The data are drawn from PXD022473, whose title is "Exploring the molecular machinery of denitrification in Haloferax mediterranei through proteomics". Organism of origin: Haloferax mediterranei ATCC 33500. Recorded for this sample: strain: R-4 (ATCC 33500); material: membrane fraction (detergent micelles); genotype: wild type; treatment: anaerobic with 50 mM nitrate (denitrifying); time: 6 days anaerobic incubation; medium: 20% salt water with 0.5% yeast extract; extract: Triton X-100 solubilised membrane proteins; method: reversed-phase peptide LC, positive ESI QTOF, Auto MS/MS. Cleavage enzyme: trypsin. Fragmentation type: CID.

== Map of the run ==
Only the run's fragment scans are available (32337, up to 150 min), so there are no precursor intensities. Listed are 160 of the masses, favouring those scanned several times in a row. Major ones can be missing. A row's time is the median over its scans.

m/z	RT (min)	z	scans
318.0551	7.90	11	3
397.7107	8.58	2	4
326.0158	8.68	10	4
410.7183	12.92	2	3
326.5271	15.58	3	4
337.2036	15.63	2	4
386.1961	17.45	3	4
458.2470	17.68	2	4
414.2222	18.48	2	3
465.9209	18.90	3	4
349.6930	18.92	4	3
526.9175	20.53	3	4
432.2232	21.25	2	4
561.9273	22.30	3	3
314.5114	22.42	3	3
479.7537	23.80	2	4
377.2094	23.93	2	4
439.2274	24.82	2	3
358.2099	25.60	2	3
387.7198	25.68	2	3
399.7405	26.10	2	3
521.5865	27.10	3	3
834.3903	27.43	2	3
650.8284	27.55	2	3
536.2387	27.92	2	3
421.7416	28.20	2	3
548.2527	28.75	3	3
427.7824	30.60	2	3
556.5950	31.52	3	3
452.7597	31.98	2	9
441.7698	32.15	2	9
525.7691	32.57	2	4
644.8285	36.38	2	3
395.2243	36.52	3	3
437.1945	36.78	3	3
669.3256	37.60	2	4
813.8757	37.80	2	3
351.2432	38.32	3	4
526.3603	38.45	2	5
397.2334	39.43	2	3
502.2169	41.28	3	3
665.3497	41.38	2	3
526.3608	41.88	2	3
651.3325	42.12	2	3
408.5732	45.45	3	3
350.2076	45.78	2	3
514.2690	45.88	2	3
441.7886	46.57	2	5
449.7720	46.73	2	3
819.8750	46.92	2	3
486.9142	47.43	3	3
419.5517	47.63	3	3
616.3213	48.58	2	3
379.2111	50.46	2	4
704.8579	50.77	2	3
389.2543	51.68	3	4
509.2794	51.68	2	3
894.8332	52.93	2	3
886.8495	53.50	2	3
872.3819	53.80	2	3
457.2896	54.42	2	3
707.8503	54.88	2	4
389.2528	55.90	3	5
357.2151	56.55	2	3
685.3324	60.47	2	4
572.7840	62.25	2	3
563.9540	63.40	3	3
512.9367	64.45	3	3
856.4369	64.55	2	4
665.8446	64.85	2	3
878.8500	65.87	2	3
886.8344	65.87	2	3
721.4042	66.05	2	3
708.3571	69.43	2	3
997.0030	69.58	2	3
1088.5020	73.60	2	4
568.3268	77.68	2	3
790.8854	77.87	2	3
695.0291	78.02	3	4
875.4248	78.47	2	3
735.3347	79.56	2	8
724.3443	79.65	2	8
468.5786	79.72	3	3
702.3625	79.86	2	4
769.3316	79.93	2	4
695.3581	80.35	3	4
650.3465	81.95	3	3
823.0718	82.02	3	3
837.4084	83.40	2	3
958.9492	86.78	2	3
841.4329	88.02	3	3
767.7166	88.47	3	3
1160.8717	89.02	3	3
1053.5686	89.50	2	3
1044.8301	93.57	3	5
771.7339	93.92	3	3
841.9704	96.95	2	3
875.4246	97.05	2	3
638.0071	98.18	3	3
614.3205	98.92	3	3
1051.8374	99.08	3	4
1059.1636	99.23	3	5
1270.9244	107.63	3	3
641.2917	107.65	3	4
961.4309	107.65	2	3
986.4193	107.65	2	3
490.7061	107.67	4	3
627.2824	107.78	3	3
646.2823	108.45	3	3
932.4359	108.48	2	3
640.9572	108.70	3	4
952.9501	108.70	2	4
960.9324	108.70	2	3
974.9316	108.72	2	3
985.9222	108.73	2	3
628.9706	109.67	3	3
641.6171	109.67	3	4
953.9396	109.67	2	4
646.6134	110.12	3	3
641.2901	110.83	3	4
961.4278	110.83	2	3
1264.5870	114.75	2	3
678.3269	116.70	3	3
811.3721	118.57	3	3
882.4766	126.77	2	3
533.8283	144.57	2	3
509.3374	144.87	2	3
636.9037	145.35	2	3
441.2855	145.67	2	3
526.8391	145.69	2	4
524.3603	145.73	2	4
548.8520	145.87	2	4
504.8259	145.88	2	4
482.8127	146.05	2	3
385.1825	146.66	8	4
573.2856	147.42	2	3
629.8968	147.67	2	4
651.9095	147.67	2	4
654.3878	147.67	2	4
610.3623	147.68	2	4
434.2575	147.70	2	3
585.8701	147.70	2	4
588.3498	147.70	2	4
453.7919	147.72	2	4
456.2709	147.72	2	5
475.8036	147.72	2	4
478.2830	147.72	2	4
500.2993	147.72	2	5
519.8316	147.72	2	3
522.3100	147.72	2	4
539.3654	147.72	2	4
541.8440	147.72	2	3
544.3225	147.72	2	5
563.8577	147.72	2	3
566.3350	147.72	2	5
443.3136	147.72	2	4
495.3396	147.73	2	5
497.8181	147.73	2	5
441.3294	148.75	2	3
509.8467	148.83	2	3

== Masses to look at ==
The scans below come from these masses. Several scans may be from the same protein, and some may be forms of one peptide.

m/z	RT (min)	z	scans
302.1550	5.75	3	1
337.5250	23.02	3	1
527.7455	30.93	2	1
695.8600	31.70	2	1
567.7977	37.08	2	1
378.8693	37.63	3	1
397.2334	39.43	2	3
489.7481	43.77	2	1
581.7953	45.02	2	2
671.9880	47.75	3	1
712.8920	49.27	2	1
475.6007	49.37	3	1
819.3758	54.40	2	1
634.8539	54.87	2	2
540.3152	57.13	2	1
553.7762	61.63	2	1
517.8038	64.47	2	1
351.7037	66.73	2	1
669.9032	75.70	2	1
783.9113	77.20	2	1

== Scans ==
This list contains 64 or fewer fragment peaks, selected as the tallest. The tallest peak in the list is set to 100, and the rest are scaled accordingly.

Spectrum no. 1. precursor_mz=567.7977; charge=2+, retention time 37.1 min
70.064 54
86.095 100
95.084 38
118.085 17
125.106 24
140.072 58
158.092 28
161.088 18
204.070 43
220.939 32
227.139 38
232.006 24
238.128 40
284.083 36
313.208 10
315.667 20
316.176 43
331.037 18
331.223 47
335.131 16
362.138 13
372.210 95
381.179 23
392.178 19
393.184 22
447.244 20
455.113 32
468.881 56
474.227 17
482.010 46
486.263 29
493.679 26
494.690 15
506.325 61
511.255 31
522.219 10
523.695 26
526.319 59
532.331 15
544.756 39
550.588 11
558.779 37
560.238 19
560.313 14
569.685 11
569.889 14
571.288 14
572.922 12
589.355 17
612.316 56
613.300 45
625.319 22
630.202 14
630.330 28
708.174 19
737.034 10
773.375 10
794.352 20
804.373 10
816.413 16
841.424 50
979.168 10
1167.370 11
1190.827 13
Peak annotations: 86.095 (imm(L/I)); 372.210 (y6^2+); 612.316 (y5-H2O); 70.064 (imm(P)); 841.424 (y7-NH3); 331.223 (y2); 613.300 (y5-NH3); 486.263 (y8^2+); 630.330 (y5); 158.092 (y1-NH3); 315.667 (y5^2+); 392.178 (b3); 804.373 (b7); 313.208 (y2-H2O)
Rank 1: YLDLPSDRR (probable)

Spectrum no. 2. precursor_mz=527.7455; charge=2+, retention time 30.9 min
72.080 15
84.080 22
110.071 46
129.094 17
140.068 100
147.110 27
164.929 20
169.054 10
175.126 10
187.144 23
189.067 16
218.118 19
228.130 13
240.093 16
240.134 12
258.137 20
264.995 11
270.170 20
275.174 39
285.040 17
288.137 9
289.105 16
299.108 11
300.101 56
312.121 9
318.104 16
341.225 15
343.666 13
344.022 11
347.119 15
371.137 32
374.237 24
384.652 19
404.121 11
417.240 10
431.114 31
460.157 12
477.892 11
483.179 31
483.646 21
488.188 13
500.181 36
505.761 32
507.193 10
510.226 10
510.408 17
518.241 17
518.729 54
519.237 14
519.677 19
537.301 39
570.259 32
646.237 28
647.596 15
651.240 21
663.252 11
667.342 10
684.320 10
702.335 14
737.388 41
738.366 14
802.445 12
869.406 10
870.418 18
Peak annotations: 300.101 (b3-H2O); 737.388 (y6); 537.301 (y4); 275.174 (y2); 500.181 (b5-H2O); 371.137 (b4-H2O); 147.110 (y1); 374.237 (y3); 84.080 (imm(K-NH3)); 72.080 (imm(V)); 519.237 (parent-NH3^2+); 663.252 (b6-H2O)
Rank 1: EGMAEYVQK (secure)

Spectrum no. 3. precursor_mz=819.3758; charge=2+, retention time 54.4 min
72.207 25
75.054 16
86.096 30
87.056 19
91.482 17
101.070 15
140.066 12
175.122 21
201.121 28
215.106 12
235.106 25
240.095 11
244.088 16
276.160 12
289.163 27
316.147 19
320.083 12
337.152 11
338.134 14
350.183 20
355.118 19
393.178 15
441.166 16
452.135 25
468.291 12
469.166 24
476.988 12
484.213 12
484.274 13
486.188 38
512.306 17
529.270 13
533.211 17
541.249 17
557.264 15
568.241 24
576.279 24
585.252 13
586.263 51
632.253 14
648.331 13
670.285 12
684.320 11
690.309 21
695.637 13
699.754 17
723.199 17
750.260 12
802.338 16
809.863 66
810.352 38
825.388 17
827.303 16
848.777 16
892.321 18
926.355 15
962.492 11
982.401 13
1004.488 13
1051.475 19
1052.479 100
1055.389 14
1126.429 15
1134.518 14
Peak annotations: 810.352 (parent-H2O^2+); 86.096 (imm(L/I)); 175.122 (y1); 87.056 (imm(N)); 892.321 (y7); 512.306 (b5); 1126.429 (y9); 1055.389 (y8)
Rank 1: LAVDLAYEDDNDER (probable)

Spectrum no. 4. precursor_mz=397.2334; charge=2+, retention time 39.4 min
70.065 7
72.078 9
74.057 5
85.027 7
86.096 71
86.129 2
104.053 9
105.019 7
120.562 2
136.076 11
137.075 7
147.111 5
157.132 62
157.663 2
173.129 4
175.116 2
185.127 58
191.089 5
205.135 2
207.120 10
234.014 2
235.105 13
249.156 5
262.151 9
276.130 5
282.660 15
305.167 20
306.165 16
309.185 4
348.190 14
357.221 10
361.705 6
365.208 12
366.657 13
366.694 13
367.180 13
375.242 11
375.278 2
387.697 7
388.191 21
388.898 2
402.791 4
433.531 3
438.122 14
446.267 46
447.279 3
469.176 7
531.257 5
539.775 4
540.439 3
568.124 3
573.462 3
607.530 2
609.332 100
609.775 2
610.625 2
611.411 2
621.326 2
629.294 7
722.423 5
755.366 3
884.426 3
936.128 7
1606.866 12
Peak annotations: 609.332 (y5); 86.096 (imm(L/I)); 157.132 (a2); 185.127 (b2); 446.267 (y4); 305.167 (y5^2+); 348.190 (b3); 235.105 (int(YA)); 136.076 (imm(Y)); 375.242 (y3); 357.221 (y3-H2O); 262.151 (y2); 361.705 (y6^2+); 722.423 (y6); 175.116 (y1)
Rank 1: ALYALSR (secure)

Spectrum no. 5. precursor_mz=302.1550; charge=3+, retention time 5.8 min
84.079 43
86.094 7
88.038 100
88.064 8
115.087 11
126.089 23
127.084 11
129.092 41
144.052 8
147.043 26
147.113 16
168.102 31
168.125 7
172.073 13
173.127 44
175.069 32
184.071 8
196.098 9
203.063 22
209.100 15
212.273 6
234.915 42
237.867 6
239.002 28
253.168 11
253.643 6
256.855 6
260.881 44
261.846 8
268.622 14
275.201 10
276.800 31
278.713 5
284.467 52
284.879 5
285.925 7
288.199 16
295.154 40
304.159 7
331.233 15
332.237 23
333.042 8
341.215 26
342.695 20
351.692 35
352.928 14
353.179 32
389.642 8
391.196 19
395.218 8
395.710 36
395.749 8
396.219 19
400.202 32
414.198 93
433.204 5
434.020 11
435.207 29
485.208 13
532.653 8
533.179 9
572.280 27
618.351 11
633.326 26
Peak annotations: 88.038 (a1); 295.154 (y4^2+); 351.692 (y5^2+); 175.069 (a2); 572.280 (y4-NH3); 203.063 (b2); 342.695 (y5-H2O^2+); 88.064 (y1^2+); 395.218 (y6^2+); 304.159 (y2); 86.094 (imm(L/I)); 433.204 (y3)
Rank 1: DSLREER (secure)

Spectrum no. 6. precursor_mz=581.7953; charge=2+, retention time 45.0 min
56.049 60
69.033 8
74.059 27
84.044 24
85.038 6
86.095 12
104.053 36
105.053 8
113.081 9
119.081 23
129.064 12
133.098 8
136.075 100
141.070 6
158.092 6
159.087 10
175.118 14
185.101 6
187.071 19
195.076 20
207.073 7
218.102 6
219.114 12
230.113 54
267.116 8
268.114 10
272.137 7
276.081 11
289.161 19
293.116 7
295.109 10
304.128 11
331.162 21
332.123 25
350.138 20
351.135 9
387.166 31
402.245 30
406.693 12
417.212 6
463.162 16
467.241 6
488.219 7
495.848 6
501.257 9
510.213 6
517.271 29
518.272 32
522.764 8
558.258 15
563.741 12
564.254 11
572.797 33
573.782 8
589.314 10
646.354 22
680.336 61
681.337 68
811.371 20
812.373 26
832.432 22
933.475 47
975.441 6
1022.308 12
Peak annotations: 230.113 (b2); 933.475 (y8); 74.059 (a1); 84.044 (imm(E-H2O)); 646.354 (y6); 832.432 (y7); 331.162 (b3); 175.118 (y1); 86.095 (imm(L/I)); 522.764 (y9-NH3^2+); 467.241 (y8^2+); 158.092 (y1-NH3)
Rank 1: TQTWGELATR (probable)
Likely also present: EGYMYDLNR, charge 2, m/z 580.76; its peaks: 187.071 (b2); 289.161 (y2); 402.245 (y3); 517.271 (y4); 680.336 (y5); 811.371 (y6)

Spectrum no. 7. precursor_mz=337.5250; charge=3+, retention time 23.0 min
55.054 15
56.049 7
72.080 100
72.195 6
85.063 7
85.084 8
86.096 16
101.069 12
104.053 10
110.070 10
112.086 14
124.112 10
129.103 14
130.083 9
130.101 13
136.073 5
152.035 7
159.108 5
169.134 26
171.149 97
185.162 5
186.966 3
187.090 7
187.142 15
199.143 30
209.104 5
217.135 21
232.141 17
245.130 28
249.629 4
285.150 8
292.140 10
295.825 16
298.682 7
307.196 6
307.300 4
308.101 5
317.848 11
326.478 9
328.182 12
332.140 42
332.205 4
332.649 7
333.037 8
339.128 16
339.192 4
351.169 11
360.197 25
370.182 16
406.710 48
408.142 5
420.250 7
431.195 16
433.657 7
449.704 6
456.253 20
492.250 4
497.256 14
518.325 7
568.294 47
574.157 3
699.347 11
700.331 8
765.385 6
Peak annotations: 72.080 (imm(V)); 171.149 (a2); 406.710 (y7^2+); 568.294 (y5); 199.143 (b2); 245.130 (int(LM)); 360.197 (y3); 217.135 (int(LM-CO)); 456.253 (y8^2+); 232.141 (y2); 86.096 (imm(L/I)); 112.086 (imm(R-NH3)); 497.256 (y4); 101.069 (imm(Q)); 699.347 (y6); 104.053 (imm(M)); 110.070 (imm(H)); 209.104 (int(AH))
Rank 1: VVLMAHQGR (secure)

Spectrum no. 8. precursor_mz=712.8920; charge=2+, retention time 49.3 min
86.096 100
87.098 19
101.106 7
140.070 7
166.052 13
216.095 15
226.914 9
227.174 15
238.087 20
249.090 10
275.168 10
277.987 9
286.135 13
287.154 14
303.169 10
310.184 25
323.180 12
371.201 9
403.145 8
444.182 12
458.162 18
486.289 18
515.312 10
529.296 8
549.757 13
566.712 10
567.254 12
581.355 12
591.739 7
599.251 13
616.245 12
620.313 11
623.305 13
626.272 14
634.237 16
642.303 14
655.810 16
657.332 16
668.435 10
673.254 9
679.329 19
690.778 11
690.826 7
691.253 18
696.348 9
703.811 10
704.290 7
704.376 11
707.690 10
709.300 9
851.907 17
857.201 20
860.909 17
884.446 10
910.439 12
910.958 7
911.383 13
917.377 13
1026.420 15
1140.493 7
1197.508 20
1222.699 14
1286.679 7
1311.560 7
Peak annotations: 86.096 (imm(L/I)); 87.098 (imm(L/I) 13C); 704.376 (parent-NH3^2+); 884.446 (b8); 371.201 (b3)
Rank 1: RVDSPSELPAVVR (uncertain)

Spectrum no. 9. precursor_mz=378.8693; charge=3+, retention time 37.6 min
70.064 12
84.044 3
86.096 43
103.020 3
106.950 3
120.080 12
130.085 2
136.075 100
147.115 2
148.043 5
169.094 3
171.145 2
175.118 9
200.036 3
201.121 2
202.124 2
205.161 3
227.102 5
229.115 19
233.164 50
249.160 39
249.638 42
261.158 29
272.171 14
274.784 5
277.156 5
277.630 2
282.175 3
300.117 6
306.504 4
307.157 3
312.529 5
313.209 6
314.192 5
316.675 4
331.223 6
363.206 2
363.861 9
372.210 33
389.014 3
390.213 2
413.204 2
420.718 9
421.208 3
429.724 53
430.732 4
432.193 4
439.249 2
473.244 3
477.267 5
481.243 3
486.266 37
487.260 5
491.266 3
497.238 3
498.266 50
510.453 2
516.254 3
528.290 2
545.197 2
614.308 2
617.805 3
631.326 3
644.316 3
Same neutral mass as scan 1, in a different charge state. Recurring here: scan 1's y2, y6^2+ and y8^2+.
Peak annotations: 136.075 (imm(Y)); 429.724 (y7^2+); 86.096 (imm(L/I)); 249.160 (a2); 486.266 (y8^2+); 372.210 (y6^2+); 70.064 (imm(P)); 420.718 (y7-H2O^2+); 175.118 (y1); 313.209 (y2-H2O); 331.223 (y2); 300.117 (int(PSD)); 277.156 (b2); 314.192 (y2-NH3); 307.157 (y5-NH3^2+); 421.208 (y7-NH3^2+); 516.254 (y4-NH3); 363.206 (y6-H2O^2+); 413.204 (int(DLPS))
Rank 1: YLDLPSDRR (secure)

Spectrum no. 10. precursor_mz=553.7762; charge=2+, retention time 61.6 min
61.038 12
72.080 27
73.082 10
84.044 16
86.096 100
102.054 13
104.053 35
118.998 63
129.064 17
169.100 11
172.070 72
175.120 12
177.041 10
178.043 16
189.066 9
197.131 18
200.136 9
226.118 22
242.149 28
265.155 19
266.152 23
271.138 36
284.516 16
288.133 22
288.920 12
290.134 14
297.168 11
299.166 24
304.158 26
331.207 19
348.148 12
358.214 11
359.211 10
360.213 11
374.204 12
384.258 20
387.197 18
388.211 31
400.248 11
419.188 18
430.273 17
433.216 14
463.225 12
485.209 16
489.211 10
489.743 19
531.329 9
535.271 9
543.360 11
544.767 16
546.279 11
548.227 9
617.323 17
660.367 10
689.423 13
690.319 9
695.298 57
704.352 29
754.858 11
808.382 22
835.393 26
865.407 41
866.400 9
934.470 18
Peak annotations: 86.096 (imm(L/I)); 695.298 (y5); 865.407 (y7); 242.149 (b3); 304.158 (y2); 299.166 (b4); 808.382 (y6); 489.743 (y8^2+); 419.188 (y3); 129.064 (b2); 544.767 (parent-H2O^2+); 84.044 (imm(E-H2O)); 102.054 (imm(E)); 175.120 (y1); 348.148 (y5^2+); 548.227 (y4)
Rank 1: GALGLFEDER (secure)

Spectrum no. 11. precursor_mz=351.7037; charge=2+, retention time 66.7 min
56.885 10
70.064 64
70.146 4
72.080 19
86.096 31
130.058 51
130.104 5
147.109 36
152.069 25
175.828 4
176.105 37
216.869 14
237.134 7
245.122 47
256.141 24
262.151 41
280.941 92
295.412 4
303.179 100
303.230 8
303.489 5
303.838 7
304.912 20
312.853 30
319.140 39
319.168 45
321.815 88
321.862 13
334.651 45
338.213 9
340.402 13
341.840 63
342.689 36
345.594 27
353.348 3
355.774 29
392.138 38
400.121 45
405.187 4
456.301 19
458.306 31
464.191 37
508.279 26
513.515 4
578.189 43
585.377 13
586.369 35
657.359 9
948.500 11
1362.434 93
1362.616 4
Peak annotations: no assignments
Rank 1: no confident match

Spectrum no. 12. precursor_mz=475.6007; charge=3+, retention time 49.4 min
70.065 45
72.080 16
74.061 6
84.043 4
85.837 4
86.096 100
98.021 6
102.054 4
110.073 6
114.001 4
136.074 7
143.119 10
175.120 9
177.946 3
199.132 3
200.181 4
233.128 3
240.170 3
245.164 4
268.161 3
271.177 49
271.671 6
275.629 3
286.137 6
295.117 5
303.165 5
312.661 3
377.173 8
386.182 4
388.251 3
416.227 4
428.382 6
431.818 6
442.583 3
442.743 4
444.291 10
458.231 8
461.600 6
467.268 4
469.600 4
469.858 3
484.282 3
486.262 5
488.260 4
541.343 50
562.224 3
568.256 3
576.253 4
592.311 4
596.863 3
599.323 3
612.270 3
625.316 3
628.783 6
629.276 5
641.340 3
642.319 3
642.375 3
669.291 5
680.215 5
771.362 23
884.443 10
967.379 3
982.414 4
Peak annotations: 86.096 (imm(L/I)); 541.343 (y5); 271.177 (y5^2+); 70.065 (imm(P)); 771.362 (b7); 72.080 (imm(V)); 884.443 (b8); 444.291 (y4); 175.120 (y1); 458.231 (b4); 377.173 (b7-H2O^2+); 84.043 (imm(E-H2O)); 469.600 (parent-H2O^3+); 386.182 (b7^2+); 102.054 (imm(E)); 312.661 (b6-H2O^2+); 642.319 (b6); 484.282 (y9^2+)
Rank 1: RVDSPSELPAVVR (secure)

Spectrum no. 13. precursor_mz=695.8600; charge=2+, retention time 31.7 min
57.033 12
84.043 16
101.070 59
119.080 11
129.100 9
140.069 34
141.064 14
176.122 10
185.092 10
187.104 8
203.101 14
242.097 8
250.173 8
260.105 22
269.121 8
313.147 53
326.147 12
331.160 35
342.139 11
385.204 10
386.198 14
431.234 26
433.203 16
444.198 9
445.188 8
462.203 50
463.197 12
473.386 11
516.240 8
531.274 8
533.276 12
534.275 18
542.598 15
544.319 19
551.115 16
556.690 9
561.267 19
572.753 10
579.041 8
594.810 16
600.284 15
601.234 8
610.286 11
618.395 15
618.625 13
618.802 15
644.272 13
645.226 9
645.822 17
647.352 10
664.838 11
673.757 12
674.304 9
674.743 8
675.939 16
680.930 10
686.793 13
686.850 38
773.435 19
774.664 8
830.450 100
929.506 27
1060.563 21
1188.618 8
Peak annotations: 830.450 (y7); 101.070 (imm(Q)); 313.147 (b3-H2O); 462.203 (b4); 686.850 (parent-H2O^2+); 331.160 (b3); 929.506 (y8); 431.234 (y3); 260.105 (int(QM)); 1060.563 (y9); 561.267 (b5); 773.435 (y6); 544.319 (y4); 594.810 (y10^2+); 84.043 (imm(Q-NH3)); 600.284 (b6-H2O); 203.101 (b2); 533.276 (a5); 185.092 (b2-H2O); 444.198 (b4-H2O); 1188.618 (y10)
Rank 1: TTQMVGTQIQQR (secure)

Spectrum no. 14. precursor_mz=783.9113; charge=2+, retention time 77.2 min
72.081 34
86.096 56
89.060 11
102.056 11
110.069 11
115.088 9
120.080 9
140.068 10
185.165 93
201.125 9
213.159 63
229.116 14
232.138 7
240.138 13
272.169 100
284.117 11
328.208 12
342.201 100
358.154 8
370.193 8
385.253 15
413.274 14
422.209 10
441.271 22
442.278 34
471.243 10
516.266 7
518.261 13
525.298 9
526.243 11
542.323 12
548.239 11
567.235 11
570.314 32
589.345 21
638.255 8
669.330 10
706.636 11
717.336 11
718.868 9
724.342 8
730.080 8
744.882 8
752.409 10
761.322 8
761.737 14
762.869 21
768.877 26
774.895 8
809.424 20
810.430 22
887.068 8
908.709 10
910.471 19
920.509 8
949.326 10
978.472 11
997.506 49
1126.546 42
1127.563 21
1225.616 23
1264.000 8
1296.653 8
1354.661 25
Peak annotations: 342.201 (b3); 272.169 (y2); 185.165 (a2); 213.159 (b2); 86.096 (imm(L/I)); 997.506 (y9); 1126.546 (y10); 442.278 (y4); 72.081 (imm(V)); 570.314 (b5); 1354.661 (y12); 1225.616 (y11); 441.271 (b4); 589.345 (y5); 809.424 (y7); 910.471 (y8); 385.253 (y3); 413.274 (a4); 229.116 (int(EV)); 978.472 (b9); 471.243 (int(IEVE)); 752.409 (y6); 669.330 (y12-NH3^2+); 120.080 (imm(F)); 201.125 (int(EV-CO)); 774.895 (parent-H2O^2+)
Rank 1: VIEVESTGYFGLPR (secure)

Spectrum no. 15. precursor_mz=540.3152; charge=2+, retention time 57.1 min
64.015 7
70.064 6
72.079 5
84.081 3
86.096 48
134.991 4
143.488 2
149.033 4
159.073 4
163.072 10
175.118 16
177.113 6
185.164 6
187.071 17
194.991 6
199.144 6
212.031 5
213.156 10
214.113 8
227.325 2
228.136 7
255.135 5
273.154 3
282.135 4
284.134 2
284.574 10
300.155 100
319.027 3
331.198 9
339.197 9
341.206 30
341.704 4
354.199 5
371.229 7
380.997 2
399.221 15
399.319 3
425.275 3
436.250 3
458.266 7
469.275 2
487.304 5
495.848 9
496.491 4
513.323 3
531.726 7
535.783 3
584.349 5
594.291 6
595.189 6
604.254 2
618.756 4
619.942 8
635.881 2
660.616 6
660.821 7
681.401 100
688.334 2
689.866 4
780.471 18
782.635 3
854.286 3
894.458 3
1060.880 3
Peak annotations: 300.155 (b3); 681.401 (y6); 86.096 (imm(L/I)); 341.206 (y6^2+); 780.471 (y7); 187.071 (b2); 175.118 (y1); 399.221 (b4); 371.229 (a4); 70.064 (imm(P)); 584.349 (y5); 72.079 (imm(V)); 487.304 (y4)
Rank 1: DALVPPQLAR (secure)

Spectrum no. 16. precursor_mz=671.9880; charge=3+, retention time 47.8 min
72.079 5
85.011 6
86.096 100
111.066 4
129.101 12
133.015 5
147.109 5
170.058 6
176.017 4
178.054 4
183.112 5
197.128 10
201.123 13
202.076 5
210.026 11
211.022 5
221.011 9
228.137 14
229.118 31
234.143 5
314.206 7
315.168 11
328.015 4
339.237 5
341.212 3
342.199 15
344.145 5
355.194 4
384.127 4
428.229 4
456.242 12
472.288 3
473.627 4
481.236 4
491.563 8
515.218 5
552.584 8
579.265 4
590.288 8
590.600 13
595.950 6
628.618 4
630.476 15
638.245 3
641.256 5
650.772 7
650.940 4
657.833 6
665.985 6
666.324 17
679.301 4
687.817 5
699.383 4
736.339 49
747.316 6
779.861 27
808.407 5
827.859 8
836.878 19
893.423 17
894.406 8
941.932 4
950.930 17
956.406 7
Peak annotations: 86.096 (imm(L/I)); 736.339 (y12^2+); 229.118 (b2); 779.861 (y13^2+); 836.878 (y14^2+); 893.423 (y15^2+); 666.324 (parent-NH3^3+); 950.930 (y16^2+); 342.199 (b3); 201.123 (a2); 456.242 (b4); 315.168 (int(LNS)); 197.128 (int(PV)); 827.859 (y14-H2O^2+); 314.206 (a3); 665.985 (parent-H2O^3+); 595.950 (y15^3+); 687.817 (y11^2+); 72.079 (imm(V)); 344.145 (int(VED)); 428.229 (y3-NH3); 941.932 (y16-H2O^2+); 679.301 (y11-NH3^2+)
Rank 1: LDLNSPVEDDEVQDNRR (probable)

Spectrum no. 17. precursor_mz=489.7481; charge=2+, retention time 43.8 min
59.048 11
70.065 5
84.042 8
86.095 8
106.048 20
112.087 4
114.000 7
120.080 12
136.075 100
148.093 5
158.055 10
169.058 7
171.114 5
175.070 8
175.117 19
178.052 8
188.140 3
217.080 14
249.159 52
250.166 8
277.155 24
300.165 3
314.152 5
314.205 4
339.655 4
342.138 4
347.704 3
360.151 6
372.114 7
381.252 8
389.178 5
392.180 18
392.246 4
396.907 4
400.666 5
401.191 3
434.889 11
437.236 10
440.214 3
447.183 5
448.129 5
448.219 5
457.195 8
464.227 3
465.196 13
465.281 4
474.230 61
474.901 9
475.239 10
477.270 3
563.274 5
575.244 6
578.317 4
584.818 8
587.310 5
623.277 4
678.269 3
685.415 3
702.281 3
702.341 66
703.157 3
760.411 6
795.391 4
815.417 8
Peak annotations: 136.075 (imm(Y)); 702.341 (y6); 474.230 (y4); 249.159 (a2); 277.155 (b2); 175.117 (y1); 392.180 (b3); 86.095 (imm(L/I)); 815.417 (y7); 360.151 (y3-NH3); 587.310 (y5); 70.065 (imm(P)); 112.087 (imm(R-NH3))
Rank 1: YLDLPSDR (secure)

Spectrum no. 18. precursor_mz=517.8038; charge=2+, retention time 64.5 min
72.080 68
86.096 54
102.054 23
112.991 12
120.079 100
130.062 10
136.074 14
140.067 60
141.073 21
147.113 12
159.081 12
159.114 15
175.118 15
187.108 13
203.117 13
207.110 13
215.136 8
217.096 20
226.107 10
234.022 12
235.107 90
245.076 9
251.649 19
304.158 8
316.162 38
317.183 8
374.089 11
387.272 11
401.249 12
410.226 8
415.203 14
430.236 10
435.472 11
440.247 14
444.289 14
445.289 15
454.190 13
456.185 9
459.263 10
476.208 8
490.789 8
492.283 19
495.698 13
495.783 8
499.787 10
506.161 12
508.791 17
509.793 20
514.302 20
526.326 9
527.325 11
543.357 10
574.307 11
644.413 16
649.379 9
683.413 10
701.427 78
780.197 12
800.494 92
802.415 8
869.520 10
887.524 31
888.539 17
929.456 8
Peak annotations: 120.079 (imm(F)); 800.494 (y8); 235.107 (b2); 701.427 (y7); 72.080 (imm(V)); 86.096 (imm(L/I)); 316.162 (b3-H2O); 887.524 (y9); 217.096 (b2-H2O); 508.791 (parent-H2O^2+); 644.413 (y6); 175.118 (y1); 159.114 (int(SV-CO)); 444.289 (y4); 187.108 (int(SV)); 207.110 (a2); 387.272 (y3); 869.520 (y9-H2O); 543.357 (y5); 683.413 (y7-H2O); 526.326 (y5-NH3)
Rank 1: FSVGTVGVLR (secure)

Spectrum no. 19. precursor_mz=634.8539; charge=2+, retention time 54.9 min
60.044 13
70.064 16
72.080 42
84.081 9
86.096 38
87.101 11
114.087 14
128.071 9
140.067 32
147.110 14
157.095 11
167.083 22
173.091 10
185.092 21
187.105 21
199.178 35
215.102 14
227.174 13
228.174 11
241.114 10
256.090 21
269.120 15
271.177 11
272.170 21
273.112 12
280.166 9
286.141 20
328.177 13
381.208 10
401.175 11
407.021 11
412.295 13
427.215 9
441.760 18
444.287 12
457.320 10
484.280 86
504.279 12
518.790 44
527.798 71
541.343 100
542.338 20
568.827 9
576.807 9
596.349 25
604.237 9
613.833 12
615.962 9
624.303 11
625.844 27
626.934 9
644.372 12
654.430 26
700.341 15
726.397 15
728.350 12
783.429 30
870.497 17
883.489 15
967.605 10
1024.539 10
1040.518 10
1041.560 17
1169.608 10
Relative to scan 12, the neutral mass is about 156.09 Da lighter. The peaks in common include scan 12's y4, y5 and y9^2+. Shifted by that mass: scan 12's b8 to 728.350 (b7 here).
Peak annotations: 541.343 (y5); 484.280 (y9^2+); 527.798 (y10^2+); 518.790 (y10-H2O^2+); 72.080 (imm(V)); 86.096 (imm(L/I)); 625.844 (parent-H2O^2+); 654.430 (y6); 187.105 (a2); 185.092 (int(SP)); 870.497 (y8); 70.064 (imm(P)); 215.102 (b2); 60.044 (imm(S)); 444.287 (y4); 728.350 (b7); 157.095 (int(SP-CO)); 1169.608 (y11); 427.215 (int(PSEL)); 576.807 (y11-NH3^2+)
Rank 1: VDSPSELPAVVR (probable)

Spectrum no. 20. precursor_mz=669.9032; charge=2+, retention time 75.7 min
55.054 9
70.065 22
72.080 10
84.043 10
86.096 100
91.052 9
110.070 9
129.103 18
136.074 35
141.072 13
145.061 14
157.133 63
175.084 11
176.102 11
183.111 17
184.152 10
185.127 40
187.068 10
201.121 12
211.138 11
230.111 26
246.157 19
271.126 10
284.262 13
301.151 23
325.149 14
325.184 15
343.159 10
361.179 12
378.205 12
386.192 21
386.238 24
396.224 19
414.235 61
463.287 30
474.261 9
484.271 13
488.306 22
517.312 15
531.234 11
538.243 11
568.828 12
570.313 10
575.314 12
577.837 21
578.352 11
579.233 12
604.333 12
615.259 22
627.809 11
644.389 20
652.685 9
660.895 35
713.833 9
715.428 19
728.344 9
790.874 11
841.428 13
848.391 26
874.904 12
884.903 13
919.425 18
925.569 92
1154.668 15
Peak annotations: 86.096 (imm(L/I)); 925.569 (y9); 157.133 (a2); 414.235 (b5); 185.127 (b2); 660.895 (parent-H2O^2+); 463.287 (y9^2+); 230.111 (int(TGA)); 386.238 (a5); 488.306 (y4); 70.065 (imm(P)); 577.837 (y12^2+); 644.389 (y6); 715.428 (y7); 396.224 (b5-H2O); 129.103 (y1-H2O); 325.184 (b4-H2O); 1154.668 (y12); 568.828 (y12-H2O^2+); 72.080 (imm(V)); 84.043 (imm(E-H2O))
Rank 1: ALTGAPLAGVEVLK (probable)

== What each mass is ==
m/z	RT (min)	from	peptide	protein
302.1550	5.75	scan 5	DSLREER	Peptidase M48 domain-containing protein (I3R6B6)
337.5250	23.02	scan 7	VVLMAHQGR	pgk
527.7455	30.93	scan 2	EGMAEYVQK	Peptidase M48 domain-containing protein (I3R6B6)
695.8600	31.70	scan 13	TTQMVGTQIQQR	Peptidase M48 domain-containing protein (I3R6B6)
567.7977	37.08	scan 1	YLDLPSDRR	Peptidase M48 domain-containing protein (I3R6B6)
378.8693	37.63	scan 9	YLDLPSDRR	Peptidase M48 domain-containing protein (I3R6B6)
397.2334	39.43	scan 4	ALYALSR	Amino acid permease (M0IKV0)
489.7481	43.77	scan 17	YLDLPSDR	Peptidase M48 domain-containing protein (I3R6B6)
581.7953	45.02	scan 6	TQTWGELATR	Peptidase M48 domain-containing protein (I3R6B6)
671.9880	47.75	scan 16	LDLNSPVEDDEVQDNRR	pgk
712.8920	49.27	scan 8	RVDSPSELPAVVR (uncertain)	Peptidase M48 domain-containing protein (I3R6B6), if the peptide is right
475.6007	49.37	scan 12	RVDSPSELPAVVR	Peptidase M48 domain-containing protein (I3R6B6)
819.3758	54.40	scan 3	LAVDLAYEDDNDER	pgk
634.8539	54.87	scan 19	VDSPSELPAVVR	Peptidase M48 domain-containing protein (I3R6B6)
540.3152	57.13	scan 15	DALVPPQLAR	Amino acid permease (M0IKV0)
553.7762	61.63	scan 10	GALGLFEDER	pgk
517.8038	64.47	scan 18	FSVGTVGVLR	pgk
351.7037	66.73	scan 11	no label	-
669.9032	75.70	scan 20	ALTGAPLAGVEVLK	pgk
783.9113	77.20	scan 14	VIEVESTGYFGLPR	Peptidase M48 domain-containing protein (I3R6B6)

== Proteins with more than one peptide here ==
- Scans 1, 2, 5, 6, 9, 12, 13, 14, 17 and 19: 9 peptides of Peptidase M48 domain-containing protein (HFX_2085, I3R6B6). These scans cover residues 10-21, 26-39, 120-128, 134-142, 170-182, 215-224 and 229-235 of its 337 residues. Scan 8 may belong here too.
- Scans 3, 7, 10, 16, 18 and 20: 6 peptides of Phosphoglycerate kinase (pgk, I3R1S1). These scans cover residues 18-34, 52-60, 271-284, 324-343 and 386-399 of its 399 residues.
- Scans 4 and 15: 2 peptides of Amino acid permease (BM92_17130, M0IKV0). These scans cover residues 349-365 of its 488 residues.